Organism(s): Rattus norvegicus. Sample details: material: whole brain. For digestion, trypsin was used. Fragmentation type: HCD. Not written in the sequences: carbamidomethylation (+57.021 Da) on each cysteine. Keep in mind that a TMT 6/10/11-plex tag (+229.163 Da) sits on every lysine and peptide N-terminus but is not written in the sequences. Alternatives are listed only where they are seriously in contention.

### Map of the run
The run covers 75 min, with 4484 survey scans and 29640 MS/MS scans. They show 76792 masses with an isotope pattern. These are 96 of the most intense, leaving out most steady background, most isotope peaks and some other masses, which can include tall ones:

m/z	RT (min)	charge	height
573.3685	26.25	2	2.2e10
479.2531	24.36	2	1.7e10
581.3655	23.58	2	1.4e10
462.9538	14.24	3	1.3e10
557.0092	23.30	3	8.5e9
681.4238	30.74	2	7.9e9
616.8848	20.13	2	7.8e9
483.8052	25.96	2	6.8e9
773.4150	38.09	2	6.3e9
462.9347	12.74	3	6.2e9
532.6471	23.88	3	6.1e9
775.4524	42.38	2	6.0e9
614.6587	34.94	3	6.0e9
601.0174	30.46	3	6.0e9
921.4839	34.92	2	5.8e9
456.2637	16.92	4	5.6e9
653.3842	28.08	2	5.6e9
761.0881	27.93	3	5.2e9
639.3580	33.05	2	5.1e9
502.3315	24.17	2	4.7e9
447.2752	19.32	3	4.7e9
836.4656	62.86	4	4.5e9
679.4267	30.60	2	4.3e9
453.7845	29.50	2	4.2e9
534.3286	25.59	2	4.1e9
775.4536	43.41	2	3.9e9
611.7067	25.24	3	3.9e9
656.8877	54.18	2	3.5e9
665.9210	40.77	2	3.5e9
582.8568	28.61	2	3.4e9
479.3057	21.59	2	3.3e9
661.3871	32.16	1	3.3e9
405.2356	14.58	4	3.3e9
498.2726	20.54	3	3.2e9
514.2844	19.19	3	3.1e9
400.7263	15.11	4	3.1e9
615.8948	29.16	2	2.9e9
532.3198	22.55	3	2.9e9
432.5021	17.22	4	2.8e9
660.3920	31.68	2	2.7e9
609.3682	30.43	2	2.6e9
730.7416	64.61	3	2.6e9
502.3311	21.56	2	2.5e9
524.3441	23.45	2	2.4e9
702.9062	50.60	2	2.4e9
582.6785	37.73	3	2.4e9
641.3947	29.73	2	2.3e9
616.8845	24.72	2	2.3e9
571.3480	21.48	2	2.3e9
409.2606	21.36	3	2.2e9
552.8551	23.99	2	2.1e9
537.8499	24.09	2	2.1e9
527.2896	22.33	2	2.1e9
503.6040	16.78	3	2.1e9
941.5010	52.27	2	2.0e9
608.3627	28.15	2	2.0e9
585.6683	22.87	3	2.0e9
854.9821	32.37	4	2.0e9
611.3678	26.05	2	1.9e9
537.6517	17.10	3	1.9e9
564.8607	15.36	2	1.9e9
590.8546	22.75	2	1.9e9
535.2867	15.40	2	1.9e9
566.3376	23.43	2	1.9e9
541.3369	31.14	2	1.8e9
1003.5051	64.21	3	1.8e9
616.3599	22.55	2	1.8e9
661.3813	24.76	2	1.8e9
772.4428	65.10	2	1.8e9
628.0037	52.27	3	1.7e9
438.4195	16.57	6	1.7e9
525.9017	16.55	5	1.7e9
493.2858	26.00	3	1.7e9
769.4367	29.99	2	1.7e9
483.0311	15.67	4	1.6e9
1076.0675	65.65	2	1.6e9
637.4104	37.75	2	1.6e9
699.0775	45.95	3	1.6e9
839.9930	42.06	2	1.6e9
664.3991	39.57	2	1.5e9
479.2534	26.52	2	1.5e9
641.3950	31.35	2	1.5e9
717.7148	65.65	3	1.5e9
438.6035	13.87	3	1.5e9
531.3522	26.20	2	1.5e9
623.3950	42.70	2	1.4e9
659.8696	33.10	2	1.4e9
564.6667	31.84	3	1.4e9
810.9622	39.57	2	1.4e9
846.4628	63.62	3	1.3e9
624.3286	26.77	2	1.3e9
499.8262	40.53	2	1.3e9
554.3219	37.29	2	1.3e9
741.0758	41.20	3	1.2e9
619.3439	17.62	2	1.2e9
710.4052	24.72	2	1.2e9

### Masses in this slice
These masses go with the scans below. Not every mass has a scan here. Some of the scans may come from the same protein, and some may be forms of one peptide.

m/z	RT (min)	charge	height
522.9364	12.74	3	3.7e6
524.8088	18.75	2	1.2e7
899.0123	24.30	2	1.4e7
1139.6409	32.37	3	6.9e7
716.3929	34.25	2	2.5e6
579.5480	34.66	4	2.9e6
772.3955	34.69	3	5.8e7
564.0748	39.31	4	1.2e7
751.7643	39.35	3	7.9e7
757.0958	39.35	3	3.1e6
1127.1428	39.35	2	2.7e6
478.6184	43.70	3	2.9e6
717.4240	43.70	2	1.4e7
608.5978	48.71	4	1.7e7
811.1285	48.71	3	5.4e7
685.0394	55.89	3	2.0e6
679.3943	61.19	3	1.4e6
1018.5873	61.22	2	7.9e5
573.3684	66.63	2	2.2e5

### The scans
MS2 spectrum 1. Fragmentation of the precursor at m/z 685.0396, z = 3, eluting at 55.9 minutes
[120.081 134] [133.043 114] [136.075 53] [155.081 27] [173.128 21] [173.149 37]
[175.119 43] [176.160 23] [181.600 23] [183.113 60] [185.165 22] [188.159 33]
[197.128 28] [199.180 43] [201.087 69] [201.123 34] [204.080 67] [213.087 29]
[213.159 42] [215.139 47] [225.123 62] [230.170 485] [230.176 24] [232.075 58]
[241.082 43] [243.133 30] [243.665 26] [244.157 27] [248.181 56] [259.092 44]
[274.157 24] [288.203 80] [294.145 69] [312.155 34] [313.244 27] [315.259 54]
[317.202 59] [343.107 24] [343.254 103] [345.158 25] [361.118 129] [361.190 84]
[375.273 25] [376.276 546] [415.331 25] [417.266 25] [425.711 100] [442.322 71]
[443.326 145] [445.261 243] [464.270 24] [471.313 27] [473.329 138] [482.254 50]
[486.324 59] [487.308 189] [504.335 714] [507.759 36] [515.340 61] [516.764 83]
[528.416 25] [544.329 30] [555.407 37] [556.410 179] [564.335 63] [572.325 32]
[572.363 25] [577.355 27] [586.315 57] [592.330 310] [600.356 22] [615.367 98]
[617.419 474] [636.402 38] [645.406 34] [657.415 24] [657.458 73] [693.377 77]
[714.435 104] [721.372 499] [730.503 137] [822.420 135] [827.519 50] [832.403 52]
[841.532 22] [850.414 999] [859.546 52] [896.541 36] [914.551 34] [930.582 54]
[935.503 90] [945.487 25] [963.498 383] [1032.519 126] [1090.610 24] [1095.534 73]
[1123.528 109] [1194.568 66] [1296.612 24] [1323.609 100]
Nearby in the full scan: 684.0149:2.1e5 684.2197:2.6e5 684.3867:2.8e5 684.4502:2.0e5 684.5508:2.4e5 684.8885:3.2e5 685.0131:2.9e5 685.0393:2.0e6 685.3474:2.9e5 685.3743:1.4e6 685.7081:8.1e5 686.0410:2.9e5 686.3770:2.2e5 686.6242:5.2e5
Peak identities: 376.276 [y1] | 504.335 [y2] | 617.419 [y3] | 730.503 [y4] | 859.546 [y5] | 930.582 [y6] | 1090.610 [y7] | 317.202 [b1] | 445.261 [b2] | 592.330 [b3] | 721.372 [b4] | 850.414 [b5] | 963.498 [b6] | 1123.528 [b7] | 1194.568 [b8] | 1323.609 [b9] | 486.324 [y2-H2O] | 487.308 [y2-NH3] | 244.157 [y2-NH3^2+] | 841.532 [y5-H2O] | 832.403 [b5-H2O] | 945.487 [b6-H2O] | 417.266 [a2] | 564.335 [a3] | 693.377 [a4] | 822.420 [a5] | 935.503 [a6] | 1095.534 [a7] | 201.087 [AE internal] | 204.080 [CA-CO internal] | 215.139 [EL-CO internal] | 225.123 [EL-H2O internal] | 232.075 [CA internal] | 241.082 [EE-H2O internal] | 243.133 [EL internal] | 259.092 [EE internal] | 343.107 [CAE-H2O internal] | 345.158 [LCA internal] | 361.118 [CAE internal] | 120.081 [immonium F] | 133.043 [immonium C(cam)] | 230.170 [tag ion]
Peptide: SQFEELCAELLQK [99%]
Protein: Heat shock protein 105 kDa (Hsph1, Q66HA8)

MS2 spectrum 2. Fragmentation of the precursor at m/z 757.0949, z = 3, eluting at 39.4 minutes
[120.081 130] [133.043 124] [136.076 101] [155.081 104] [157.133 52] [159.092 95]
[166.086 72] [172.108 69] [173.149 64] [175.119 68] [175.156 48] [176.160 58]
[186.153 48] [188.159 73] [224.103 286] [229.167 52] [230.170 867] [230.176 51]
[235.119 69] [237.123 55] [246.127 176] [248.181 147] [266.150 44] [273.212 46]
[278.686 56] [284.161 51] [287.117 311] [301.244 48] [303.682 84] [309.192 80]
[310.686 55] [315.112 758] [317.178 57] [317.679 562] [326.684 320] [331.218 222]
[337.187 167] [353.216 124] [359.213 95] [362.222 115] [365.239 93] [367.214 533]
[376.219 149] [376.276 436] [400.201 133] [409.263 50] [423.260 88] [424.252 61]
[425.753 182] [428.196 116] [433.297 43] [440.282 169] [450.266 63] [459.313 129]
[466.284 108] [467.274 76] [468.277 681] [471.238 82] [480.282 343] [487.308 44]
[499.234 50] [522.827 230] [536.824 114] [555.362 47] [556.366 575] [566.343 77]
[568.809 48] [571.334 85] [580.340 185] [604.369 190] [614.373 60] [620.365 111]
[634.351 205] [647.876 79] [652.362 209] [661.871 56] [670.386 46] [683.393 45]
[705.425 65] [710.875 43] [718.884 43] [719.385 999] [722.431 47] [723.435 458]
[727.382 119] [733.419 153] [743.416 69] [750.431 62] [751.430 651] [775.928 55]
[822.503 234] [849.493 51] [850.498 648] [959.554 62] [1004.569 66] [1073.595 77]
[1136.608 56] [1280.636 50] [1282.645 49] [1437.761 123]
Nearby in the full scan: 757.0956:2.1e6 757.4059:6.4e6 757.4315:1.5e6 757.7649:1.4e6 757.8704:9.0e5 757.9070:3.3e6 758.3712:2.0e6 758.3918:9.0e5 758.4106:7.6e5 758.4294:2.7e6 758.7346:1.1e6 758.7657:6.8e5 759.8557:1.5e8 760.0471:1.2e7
Peak identities: 376.276 [y1] | 620.365 [y3] | 310.686 [y3^2+] | 359.213 [b1] | 423.260 [b3^2+] | 959.554 [b4] | 480.282 [b4^2+] | 536.824 [b5^2+] | 580.340 [b6^2+] | 661.871 [b7^2+] | 1437.761 [b8] | 719.385 [b8^2+] | 775.928 [b9^2+] | 459.313 [y2-CH4SO] | 556.366 [y3-CH4SO] | 278.686 [y3-CH4SO^2+] | 571.334 [b6-H2O^2+] | 710.875 [b8-NH3^2+] | 331.218 [a1] | 136.076 [immonium Y] | 230.170 [tag ion]
Peptide: EKENLSYDLVPM[Oxidation]K [99%]
Protein: Heat shock protein 105 kDa (Hsph1, Q66HA8)

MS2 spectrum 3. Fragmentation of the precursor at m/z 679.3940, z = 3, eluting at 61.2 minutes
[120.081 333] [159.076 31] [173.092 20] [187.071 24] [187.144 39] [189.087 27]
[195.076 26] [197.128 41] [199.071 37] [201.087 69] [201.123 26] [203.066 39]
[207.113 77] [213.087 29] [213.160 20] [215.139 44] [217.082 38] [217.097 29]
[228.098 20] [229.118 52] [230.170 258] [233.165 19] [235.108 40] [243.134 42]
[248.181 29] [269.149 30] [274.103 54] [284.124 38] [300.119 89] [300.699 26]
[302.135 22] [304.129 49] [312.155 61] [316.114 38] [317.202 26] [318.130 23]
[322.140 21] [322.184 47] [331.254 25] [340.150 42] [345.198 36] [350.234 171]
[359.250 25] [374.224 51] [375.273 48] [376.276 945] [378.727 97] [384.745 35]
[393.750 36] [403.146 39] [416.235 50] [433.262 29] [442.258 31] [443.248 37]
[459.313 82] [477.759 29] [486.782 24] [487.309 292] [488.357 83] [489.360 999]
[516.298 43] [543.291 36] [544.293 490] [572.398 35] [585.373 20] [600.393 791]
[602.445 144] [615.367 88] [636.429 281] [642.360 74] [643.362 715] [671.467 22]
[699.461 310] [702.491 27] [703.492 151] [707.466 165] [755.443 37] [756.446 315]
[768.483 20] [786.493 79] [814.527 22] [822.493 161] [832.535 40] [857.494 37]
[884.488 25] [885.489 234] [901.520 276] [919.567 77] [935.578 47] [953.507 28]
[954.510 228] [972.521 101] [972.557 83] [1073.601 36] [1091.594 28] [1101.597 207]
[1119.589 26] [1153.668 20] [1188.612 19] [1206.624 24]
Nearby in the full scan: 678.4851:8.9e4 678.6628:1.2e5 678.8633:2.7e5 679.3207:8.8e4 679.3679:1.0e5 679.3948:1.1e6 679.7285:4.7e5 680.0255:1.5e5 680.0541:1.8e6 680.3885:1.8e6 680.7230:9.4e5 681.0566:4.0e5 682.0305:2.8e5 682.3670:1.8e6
Peak identities: 376.276 [y1] | 489.360 [y2] | 636.429 [y3] | 707.466 [y4] | 822.493 [y5] | 935.578 [y6] | 317.202 [b1] | 374.224 [b2] | 487.309 [b3] | 600.393 [b4] | 699.461 [b5] | 786.493 [b6] | 901.520 [b7] | 972.557 [b8] | 1101.597 [b9] | 359.250 [y1-NH3] | 768.483 [b6-H2O] | 459.313 [a3] | 572.398 [a4] | 671.467 [a5] | 1073.601 [a9] | 159.076 [DA-CO internal] | 173.092 [AE-CO internal] | 187.071 [DA internal] | 201.087 [AE internal] | 201.123 [LD-CO internal] | 203.066 [SD internal] | 213.160 [LV internal] | 215.139 [EL-CO internal] | 229.118 [LD internal] | 243.134 [EL internal] | 274.103 [SDA internal] | 284.124 [VSD-H2O internal] | 302.135 [VSD internal] | 316.114 [DAE internal] | 403.146 [SDAE internal] | 120.081 [immonium F] | 230.170 [tag ion]
Peptide: SGILVSDAELDAFLK [99%]
Protein: Zinc finger FYVE domain-containing protein 16 (Zfyve16, D4ADF6)
Probably mixed in: DAQVLESFSETLLK [z=3] - 416.235 [b2] | 544.293 [b3] | 602.445 [y3] | 643.362 [b4] | 703.492 [y4] | 756.446 [b5] | 832.535 [y5] | 885.489 [b6] | 919.567 [y6] | 972.521 [b7] | 1119.589 [b8] | 1153.668 [y8] | 1206.624 [b9]

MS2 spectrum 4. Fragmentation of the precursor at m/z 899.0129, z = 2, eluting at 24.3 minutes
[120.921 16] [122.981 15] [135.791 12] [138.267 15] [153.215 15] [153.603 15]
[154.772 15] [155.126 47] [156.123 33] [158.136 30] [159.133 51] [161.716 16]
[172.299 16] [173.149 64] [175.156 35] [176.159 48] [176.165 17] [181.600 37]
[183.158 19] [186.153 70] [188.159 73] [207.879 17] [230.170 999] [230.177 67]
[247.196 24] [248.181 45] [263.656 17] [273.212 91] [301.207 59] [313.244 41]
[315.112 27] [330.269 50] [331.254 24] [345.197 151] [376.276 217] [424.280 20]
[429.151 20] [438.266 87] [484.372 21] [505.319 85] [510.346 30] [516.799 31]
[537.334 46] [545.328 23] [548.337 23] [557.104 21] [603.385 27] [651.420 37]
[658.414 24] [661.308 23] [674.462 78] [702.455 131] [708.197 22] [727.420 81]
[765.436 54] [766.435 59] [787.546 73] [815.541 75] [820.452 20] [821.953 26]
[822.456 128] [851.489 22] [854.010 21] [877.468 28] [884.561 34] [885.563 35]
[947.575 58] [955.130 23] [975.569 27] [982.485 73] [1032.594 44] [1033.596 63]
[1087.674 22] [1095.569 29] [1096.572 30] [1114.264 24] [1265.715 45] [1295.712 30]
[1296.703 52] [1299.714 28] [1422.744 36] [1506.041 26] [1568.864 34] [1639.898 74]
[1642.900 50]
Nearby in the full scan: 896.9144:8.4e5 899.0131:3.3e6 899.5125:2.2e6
Peak identities: 376.276 [y1] | 505.319 [y2] | 765.436 [y4] | 822.456 [y5] | 982.485 [y6] | 1095.569 [y7] | 345.197 [b1] | 702.455 [b2] | 815.541 [b3] | 975.569 [b4] | 1032.594 [b5] | 516.799 [b5^2+] | 674.462 [a2] | 787.546 [a3] | 947.575 [a4] | 315.112 [CGP internal] | 230.170 [tag ion] | 1096.572 [y7 iso1]
Peptide: DKLCGPYEK [99%]
Protein: Heat shock protein 105 kDa (Hsph1, Q66HA8)

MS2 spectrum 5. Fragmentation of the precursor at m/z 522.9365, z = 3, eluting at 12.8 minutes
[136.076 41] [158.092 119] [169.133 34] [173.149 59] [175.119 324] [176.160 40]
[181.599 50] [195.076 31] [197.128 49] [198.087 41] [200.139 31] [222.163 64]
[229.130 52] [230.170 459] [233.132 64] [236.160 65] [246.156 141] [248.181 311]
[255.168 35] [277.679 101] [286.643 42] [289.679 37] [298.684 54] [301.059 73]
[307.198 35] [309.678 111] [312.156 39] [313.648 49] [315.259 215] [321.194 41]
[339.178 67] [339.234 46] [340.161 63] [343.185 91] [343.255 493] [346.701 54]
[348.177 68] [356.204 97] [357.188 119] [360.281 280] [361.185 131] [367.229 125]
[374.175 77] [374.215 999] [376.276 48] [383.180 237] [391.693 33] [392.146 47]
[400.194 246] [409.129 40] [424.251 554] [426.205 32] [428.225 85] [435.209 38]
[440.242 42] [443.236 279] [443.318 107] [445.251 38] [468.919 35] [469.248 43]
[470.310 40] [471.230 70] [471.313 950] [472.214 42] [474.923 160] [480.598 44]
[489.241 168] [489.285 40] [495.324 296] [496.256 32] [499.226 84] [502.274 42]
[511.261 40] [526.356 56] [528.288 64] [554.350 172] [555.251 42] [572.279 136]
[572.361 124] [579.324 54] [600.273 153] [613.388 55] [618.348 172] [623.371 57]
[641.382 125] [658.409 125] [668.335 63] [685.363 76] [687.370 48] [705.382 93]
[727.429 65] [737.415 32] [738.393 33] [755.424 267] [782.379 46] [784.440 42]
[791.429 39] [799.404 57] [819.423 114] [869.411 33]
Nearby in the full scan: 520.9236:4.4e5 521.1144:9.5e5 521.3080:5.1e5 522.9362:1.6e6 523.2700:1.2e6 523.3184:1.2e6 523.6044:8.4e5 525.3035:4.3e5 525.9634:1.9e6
Peak identities: 175.119 [y1] | 246.156 [y2] | 374.215 [y3] | 343.255 [b1] | 471.313 [b2] | 618.348 [b3] | 705.382 [b4] | 819.423 [b5] | 158.092 [y1-NH3] | 229.130 [y2-NH3] | 356.204 [y3-H2O] | 357.188 [y3-NH3] | 471.230 [y4-NH3] | 554.350 [b3-CH4SO] | 641.382 [b4-CH4SO] | 687.370 [b4-H2O] | 755.424 [b5-CH4SO] | 315.259 [a1] | 443.318 [a2] | 791.429 [a5] | 230.170 [tag ion]
Peptide: IQM[Oxidation]SNLM[Oxidation]NQAR [99%]
Protein: V-type proton ATPase subunit E 1 (Atp6v1e1, Q6PCU2)

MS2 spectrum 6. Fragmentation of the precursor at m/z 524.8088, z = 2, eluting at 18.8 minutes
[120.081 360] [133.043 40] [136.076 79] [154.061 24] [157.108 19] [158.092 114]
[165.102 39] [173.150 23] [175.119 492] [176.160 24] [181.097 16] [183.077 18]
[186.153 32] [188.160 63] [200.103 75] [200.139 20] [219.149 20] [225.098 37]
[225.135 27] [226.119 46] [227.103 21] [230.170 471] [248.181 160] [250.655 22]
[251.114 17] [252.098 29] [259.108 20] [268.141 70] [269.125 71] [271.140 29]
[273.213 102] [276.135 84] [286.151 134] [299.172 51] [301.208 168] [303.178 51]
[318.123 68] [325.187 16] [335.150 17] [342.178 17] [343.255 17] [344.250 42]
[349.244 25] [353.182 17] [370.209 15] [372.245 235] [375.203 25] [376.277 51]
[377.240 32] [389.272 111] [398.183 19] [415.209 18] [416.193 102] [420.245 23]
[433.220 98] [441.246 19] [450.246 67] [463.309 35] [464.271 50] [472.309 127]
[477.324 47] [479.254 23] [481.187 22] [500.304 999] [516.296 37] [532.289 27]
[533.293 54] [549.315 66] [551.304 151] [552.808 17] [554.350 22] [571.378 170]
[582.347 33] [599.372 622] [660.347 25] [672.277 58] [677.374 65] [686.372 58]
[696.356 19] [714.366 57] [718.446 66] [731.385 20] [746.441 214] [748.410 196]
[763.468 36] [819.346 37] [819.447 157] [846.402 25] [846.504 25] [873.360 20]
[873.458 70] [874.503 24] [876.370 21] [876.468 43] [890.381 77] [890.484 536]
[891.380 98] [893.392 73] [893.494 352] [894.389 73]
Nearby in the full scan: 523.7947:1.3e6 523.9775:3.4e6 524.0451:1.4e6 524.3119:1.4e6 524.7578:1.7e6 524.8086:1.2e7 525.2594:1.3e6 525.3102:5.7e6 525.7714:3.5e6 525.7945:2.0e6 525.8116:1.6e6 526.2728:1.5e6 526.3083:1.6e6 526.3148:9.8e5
Peak identities: 175.119 [y1] | 303.178 [y2] | 450.246 [y3] | 549.315 [y4] | 677.374 [y5] | 748.410 [y6] | 301.208 [b1] | 372.245 [b2] | 500.304 [b3] | 599.372 [b4] | 746.441 [b5] | 874.503 [b6] | 157.108 [y1-H2O] | 158.092 [y1-NH3] | 286.151 [y2-NH3] | 433.220 [y3-NH3] | 532.289 [y4-NH3] | 660.347 [y5-NH3] | 731.385 [y6-NH3] | 582.347 [b4-NH3] | 273.213 [a1] | 344.250 [a2] | 472.309 [a3] | 571.378 [a4] | 718.446 [a5] | 846.504 [a6] | 516.296 [precursor-NH3^2+] | 200.103 [AQ internal] | 276.135 [FQ internal] | 299.172 [AQV internal] | 375.203 [QVF internal] | 120.081 [immonium F] | 230.170 [tag ion]
Peptide: AAQVFQR [99%]
Protein: Tight junction protein 2 (Tjp2, A0ABK0LAL9)

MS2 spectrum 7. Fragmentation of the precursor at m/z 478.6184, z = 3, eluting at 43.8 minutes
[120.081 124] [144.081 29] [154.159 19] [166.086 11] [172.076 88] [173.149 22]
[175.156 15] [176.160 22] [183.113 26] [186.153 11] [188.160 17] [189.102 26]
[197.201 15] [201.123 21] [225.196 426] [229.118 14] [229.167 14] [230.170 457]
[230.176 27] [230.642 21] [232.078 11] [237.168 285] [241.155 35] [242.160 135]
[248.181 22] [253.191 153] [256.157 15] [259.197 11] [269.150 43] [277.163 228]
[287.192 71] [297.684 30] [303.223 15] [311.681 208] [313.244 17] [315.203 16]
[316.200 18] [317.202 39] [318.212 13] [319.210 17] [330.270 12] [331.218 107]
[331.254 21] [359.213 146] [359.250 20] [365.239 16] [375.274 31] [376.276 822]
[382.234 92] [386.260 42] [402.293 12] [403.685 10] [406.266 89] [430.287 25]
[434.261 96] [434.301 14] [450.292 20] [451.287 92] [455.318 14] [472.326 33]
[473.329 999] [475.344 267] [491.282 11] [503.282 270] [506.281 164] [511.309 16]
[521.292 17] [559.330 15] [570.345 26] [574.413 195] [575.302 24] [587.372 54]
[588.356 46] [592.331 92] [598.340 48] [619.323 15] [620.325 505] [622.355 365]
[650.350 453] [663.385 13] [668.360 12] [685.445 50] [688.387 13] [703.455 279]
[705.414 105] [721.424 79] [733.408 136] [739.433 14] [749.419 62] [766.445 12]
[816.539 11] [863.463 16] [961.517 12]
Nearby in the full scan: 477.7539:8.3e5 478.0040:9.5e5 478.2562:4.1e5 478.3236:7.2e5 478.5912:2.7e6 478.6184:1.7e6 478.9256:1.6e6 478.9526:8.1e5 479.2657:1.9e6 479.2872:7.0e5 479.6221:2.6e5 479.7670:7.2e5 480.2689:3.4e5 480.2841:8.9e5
Peak identities: 376.276 [y1] | 473.329 [y2] | 237.168 [y2^2+] | 588.356 [y3] | 359.213 [b1] | 506.281 [b2] | 620.325 [b3] | 733.408 [b4] | 961.517 [b6] | 359.250 [y1-NH3] | 455.318 [y2-H2O] | 570.345 [y3-H2O] | 331.218 [a1] | 592.331 [a3] | 705.414 [a4] | 120.081 [immonium F] | 230.170 [tag ion]
Peptide: EFNLLDPK [98%]
Protein: MOB kinase activator 2 (Mob2, A0ABK0LBN8)

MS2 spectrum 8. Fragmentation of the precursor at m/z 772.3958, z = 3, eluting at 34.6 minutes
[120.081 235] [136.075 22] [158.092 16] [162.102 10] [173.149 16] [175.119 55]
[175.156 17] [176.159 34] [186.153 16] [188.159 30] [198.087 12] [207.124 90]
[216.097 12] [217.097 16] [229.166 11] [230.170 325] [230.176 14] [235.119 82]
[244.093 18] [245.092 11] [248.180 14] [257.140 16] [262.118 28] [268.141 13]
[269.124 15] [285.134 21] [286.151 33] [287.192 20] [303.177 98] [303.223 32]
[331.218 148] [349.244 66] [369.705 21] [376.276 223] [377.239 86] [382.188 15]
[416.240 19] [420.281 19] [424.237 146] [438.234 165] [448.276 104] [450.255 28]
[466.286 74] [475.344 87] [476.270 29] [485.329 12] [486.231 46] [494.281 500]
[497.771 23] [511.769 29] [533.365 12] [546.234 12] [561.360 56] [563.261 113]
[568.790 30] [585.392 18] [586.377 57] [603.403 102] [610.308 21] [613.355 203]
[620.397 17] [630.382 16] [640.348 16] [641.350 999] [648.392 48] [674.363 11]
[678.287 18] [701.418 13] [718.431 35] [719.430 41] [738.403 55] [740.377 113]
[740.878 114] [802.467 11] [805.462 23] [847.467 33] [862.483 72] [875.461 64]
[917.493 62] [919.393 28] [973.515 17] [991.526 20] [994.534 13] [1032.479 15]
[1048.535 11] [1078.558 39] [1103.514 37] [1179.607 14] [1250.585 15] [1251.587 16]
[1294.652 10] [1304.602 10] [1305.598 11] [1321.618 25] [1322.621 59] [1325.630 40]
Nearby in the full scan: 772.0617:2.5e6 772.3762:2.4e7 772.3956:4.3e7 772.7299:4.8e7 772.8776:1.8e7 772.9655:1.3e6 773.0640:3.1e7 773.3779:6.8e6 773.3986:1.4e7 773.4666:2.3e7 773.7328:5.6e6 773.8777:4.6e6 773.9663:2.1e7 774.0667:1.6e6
Peak identities: 376.276 [y1] | 475.344 [y2] | 603.403 [y3] | 718.431 [y4] | 805.462 [y5] | 862.483 [y6] | 991.526 [y7] | 1078.558 [y8] | 1179.607 [y9] | 331.218 [b1] | 494.281 [b2] | 641.350 [b3] | 738.403 [b4] | 875.461 [b5] | 438.234 [b5^2+] | 511.769 [b6^2+] | 568.790 [b7^2+] | 585.392 [y3-H2O] | 586.377 [y3-NH3] | 973.515 [y7-H2O] | 476.270 [b2-H2O] | 610.308 [b8-H2O^2+] | 303.223 [a1] | 466.286 [a2] | 613.355 [a3] | 847.467 [a5] | 198.087 [NT-H2O internal] | 207.124 [PH-CO internal] | 216.097 [NT internal] | 235.119 [PH internal] | 244.093 [DQ internal] | 257.140 [HF-CO internal] | 262.118 [FN internal] | 285.134 [HF internal] | 382.188 [FPH internal] | 120.081 [immonium F] | 136.075 [immonium Y] | 230.170 [tag ion]
Peptide: TYFPHFNTSEGSDQVK [99%]
Protein: a variant or close relative of Hemoglobin subunit alpha-1/2 (Hba1, P01946)

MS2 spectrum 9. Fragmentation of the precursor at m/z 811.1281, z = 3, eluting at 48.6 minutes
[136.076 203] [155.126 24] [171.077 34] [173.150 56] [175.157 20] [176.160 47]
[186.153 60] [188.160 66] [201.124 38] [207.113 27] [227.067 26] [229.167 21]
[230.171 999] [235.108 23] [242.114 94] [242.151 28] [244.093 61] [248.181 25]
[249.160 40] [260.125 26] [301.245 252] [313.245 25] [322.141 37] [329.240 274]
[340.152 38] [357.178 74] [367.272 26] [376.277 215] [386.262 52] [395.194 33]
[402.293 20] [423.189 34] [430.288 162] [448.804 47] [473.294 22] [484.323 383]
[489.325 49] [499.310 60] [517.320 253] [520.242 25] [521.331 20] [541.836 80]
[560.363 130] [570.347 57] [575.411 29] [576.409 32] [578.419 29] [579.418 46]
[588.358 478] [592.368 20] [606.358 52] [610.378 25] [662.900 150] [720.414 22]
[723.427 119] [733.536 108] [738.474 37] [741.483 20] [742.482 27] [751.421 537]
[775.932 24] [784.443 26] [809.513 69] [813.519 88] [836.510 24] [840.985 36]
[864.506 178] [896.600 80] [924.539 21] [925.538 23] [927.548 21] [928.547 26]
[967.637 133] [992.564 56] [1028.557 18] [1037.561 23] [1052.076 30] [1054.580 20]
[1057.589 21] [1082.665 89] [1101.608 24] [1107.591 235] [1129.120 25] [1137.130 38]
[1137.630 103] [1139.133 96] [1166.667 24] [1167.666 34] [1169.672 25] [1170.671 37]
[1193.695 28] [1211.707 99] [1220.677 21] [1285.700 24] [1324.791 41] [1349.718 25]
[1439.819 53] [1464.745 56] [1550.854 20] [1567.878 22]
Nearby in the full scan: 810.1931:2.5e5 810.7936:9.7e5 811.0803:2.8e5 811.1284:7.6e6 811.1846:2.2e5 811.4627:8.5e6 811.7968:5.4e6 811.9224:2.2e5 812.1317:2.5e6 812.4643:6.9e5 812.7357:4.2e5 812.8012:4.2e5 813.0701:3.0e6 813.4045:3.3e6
Peak identities: 376.277 [y1] | 733.536 [y2] | 367.272 [y2^2+] | 896.600 [y3] | 448.804 [y3^2+] | 967.637 [y4] | 484.323 [y4^2+] | 1082.665 [y5] | 541.836 [y5^2+] | 1211.707 [y6] | 606.358 [y6^2+] | 1324.791 [y7] | 662.900 [y7^2+] | 1439.819 [y8] | 720.414 [y8^2+] | 1567.878 [y9] | 784.443 [y9^2+] | 840.985 [y10^2+] | 1052.076 [y14^2+] | 329.240 [b1] | 430.288 [b2] | 517.320 [b3] | 588.358 [b4] | 751.421 [b5] | 864.506 [b6] | 992.564 [b7] | 1107.591 [b8] | 1220.677 [b9] | 1349.718 [b10] | 1464.745 [b11] | 1028.557 [b14^2+] | 1193.695 [y6-H2O] | 1550.854 [y9-NH3] | 775.932 [y9-NH3^2+] | 499.310 [b3-H2O] | 570.347 [b4-H2O] | 301.245 [a1] | 402.293 [a2] | 489.325 [a3] | 560.363 [a4] | 723.427 [a5] | 836.510 [a6] | 207.113 [AY-CO internal] | 235.108 [AY internal] | 242.114 [TSA-H2O internal] | 242.151 [LQ internal] | 244.093 [QD internal] | 260.125 [TSA internal] | 322.141 [SAY internal] | 357.178 [LQD internal] | 423.189 [TSAY internal] | 520.242 [YLQD internal] | 521.331 [YK internal] | 592.368 [AYK internal] | 136.076 [immonium Y] | 230.171 [tag ion]
Peptide: VTSAYLQDIEDAYKK [99%]
Protein: NADH dehydrogenase [ubiquinone] 1 alpha subcomplex subunit 10, mitochondrial (Ndufa10, Q561S0)

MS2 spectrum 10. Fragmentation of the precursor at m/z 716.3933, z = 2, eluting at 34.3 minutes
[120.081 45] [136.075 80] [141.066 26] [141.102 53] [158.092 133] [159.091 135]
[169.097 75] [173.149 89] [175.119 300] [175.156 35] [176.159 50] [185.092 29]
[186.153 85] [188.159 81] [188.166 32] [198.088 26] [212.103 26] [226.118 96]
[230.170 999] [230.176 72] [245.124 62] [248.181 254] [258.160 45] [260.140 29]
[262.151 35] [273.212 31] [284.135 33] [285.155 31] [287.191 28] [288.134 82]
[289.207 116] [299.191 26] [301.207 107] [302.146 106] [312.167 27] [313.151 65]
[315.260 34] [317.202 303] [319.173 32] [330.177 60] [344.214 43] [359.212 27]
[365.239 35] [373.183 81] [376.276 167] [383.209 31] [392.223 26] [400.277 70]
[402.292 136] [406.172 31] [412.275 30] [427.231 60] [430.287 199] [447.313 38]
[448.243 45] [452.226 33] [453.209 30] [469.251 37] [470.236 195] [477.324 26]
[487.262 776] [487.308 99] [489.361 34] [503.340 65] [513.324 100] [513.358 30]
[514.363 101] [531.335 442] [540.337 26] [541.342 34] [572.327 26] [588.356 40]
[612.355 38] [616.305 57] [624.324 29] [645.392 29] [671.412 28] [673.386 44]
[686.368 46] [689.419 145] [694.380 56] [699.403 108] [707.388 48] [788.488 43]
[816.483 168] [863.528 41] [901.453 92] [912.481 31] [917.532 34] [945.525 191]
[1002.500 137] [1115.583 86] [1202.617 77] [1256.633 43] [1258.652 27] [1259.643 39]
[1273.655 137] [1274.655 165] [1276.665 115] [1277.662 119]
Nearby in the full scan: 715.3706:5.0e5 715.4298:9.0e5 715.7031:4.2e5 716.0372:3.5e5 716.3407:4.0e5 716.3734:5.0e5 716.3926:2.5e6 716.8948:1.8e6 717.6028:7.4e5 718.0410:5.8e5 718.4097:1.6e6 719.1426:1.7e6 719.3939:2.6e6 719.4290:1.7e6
Peak identities: 175.119 [y1] | 262.151 [y2] | 319.173 [y3] | 487.262 [y5] | 616.305 [y6] | 901.453 [y8] | 1002.500 [y9] | 1115.583 [y10] | 317.202 [b1] | 430.287 [b2] | 531.335 [b3] | 816.483 [b5] | 945.525 [b6] | 158.092 [y1-NH3] | 245.124 [y2-NH3] | 302.146 [y3-NH3] | 373.183 [y4-NH3] | 469.251 [y5-H2O] | 470.236 [y5-NH3] | 412.275 [b2-H2O] | 513.324 [b3-H2O] | 699.403 [b4-H2O] | 289.207 [a1] | 402.292 [a2] | 503.340 [a3] | 788.488 [a5] | 917.532 [a6] | 707.388 [precursor-H2O^2+] | 141.102 [PA-CO internal] | 169.097 [PA internal] | 226.118 [PAG internal] | 260.140 [TW-CO internal] | 288.134 [TW internal] | 313.151 [PAGS internal] | 159.091 [immonium W] | 230.170 [tag ion]
Peptide: SLTWVEPAGSR [99%]
Protein: von Willebrand factor A domain containing 5B2 (Vwa5b2, D4A7U5)

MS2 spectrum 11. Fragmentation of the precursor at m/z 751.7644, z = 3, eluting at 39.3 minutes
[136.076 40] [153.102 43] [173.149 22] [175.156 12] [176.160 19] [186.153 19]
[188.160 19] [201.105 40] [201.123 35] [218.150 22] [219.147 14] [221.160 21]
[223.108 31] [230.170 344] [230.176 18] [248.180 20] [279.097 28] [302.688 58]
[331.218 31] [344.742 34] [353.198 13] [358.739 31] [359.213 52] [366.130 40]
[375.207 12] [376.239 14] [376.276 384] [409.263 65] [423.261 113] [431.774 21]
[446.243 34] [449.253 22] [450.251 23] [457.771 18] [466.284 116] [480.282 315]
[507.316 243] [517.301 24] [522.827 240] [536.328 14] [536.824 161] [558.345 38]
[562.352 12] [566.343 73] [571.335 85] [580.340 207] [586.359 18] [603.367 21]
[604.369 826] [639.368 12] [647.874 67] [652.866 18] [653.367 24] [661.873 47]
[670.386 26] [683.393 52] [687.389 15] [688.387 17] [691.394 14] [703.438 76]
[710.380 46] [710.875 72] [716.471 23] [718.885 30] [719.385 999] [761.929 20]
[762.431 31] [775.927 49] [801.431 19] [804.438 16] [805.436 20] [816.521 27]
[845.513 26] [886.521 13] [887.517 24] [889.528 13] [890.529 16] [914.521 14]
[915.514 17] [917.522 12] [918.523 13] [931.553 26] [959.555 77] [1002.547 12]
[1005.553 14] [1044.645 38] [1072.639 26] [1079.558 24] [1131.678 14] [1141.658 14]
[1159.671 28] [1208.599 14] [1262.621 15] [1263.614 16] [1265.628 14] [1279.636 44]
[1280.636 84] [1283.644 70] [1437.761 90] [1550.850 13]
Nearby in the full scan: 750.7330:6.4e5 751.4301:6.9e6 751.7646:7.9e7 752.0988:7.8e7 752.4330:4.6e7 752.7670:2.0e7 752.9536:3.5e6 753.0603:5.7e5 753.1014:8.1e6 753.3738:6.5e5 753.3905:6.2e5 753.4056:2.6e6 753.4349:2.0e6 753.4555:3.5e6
Relative to scan 2, this peptide measures about 15.99 Da lighter. Shared peaks include scan 2's b4^2+, b5^2+, b6^2+, b7^2+, b8, b8^2+, b9^2+ and y1. Moved by the same mass, divided by the ion's charge: that scan's y3 to 604.369, y3^2+ to 302.688.
Peak identities: 376.276 [y1] | 507.316 [y2] | 604.369 [y3] | 302.688 [y3^2+] | 703.438 [y4] | 816.521 [y5] | 931.553 [y6] | 647.874 [y9^2+] | 359.213 [b1] | 716.471 [b2] | 358.739 [b2^2+] | 845.513 [b3] | 423.261 [b3^2+] | 959.555 [b4] | 480.282 [b4^2+] | 1072.639 [b5] | 536.824 [b5^2+] | 1159.671 [b6] | 580.340 [b6^2+] | 661.873 [b7^2+] | 1437.761 [b8] | 719.385 [b8^2+] | 1550.850 [b9] | 775.927 [b9^2+] | 586.359 [y3-H2O] | 914.521 [y6-NH3] | 1141.658 [b6-H2O] | 571.335 [b6-H2O^2+] | 652.866 [b7-H2O^2+] | 710.380 [b8-H2O^2+] | 710.875 [b8-NH3^2+] | 331.218 [a1] | 1044.645 [a5] | 1131.678 [a6] | 201.123 [LS internal] | 279.097 [YD internal] | 366.130 [SYD internal] | 136.076 [immonium Y] | 230.170 [tag ion] | 653.367 [b7-H2O^2+ iso1]
Peptide: EKENLSYDLVPMK [99%]
Protein: Heat shock protein 105 kDa (Hsph1, Q66HA8)

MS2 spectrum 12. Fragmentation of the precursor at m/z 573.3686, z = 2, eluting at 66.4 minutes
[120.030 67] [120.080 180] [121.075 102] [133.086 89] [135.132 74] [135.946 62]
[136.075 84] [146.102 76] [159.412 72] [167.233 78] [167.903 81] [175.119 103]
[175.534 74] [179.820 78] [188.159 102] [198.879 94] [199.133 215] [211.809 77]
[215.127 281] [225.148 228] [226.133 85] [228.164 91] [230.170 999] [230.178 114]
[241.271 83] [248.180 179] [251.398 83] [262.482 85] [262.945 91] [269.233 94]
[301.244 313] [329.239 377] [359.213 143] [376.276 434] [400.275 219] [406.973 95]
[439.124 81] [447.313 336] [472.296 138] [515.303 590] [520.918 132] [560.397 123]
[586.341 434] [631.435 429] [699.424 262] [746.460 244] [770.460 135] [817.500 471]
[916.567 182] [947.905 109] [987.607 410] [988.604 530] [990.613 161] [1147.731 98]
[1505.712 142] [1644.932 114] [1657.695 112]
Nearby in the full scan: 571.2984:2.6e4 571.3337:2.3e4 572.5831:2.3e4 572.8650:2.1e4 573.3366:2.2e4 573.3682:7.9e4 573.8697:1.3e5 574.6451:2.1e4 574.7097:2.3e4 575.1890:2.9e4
Peak identities: 376.276 [y1] | 447.313 [y2] | 560.397 [y3] | 631.435 [y4] | 746.460 [y5] | 817.500 [y6] | 329.239 [b1] | 400.275 [b2] | 515.303 [b3] | 586.341 [b4] | 699.424 [b5] | 770.460 [b6] | 301.244 [a1] | 230.170 [tag ion]
Peptide: VADALAK [99%]
Protein: Hemoglobin subunit alpha-1/2 (Hba1, P01946) (or a close relative)

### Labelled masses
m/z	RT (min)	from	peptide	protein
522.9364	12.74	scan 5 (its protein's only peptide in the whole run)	IQM[Oxidation]SNLM[Oxidation]NQAR	Atp6v1e1 (rests on one peptide)
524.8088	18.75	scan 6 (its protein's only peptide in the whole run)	AAQVFQR	Tjp2 (rests on one peptide)
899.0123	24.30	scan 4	DKLCGPYEK	Hsph1
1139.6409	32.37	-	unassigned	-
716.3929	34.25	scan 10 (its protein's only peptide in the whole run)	SLTWVEPAGSR	Vwa5b2 (rests on one peptide)
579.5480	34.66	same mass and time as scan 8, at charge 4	TYFPHFNTSEGSDQVK	a variant or close relative of Hba1
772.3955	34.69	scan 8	TYFPHFNTSEGSDQVK	a variant or close relative of Hba1
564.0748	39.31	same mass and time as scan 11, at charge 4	EKENLSYDLVPMK	Hsph1
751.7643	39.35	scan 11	EKENLSYDLVPMK	Hsph1
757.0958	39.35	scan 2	EKENLSYDLVPM[Oxidation]K	Hsph1
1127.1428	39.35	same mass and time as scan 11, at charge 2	EKENLSYDLVPMK	Hsph1
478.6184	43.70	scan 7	EFNLLDPK	Mob2
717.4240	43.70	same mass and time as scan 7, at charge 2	EFNLLDPK	Mob2
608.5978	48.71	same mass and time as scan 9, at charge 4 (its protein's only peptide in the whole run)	VTSAYLQDIEDAYKK	Ndufa10 (rests on one peptide)
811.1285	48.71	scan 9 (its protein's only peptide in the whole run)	VTSAYLQDIEDAYKK	Ndufa10 (rests on one peptide)
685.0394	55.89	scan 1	SQFEELCAELLQK	Hsph1
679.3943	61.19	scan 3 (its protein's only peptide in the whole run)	SGILVSDAELDAFLK	Zfyve16 (rests on one peptide)
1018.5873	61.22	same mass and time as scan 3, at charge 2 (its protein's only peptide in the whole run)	SGILVSDAELDAFLK	Zfyve16 (rests on one peptide)
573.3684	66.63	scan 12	VADALAK	Hba1 (or a close relative)

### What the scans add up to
- Scans 1, 2, 4 and 11: 3 peptides of Heat shock protein 105 kDa (Hsph1, Q66HA8). These scans cover residues 83-95, 304-316 and 648-656 of its 858 residues.
- Scans 8 and 12: 2 peptides of Hemoglobin subunit alpha-1/2 (Hba1, P01946) or of its close relatives.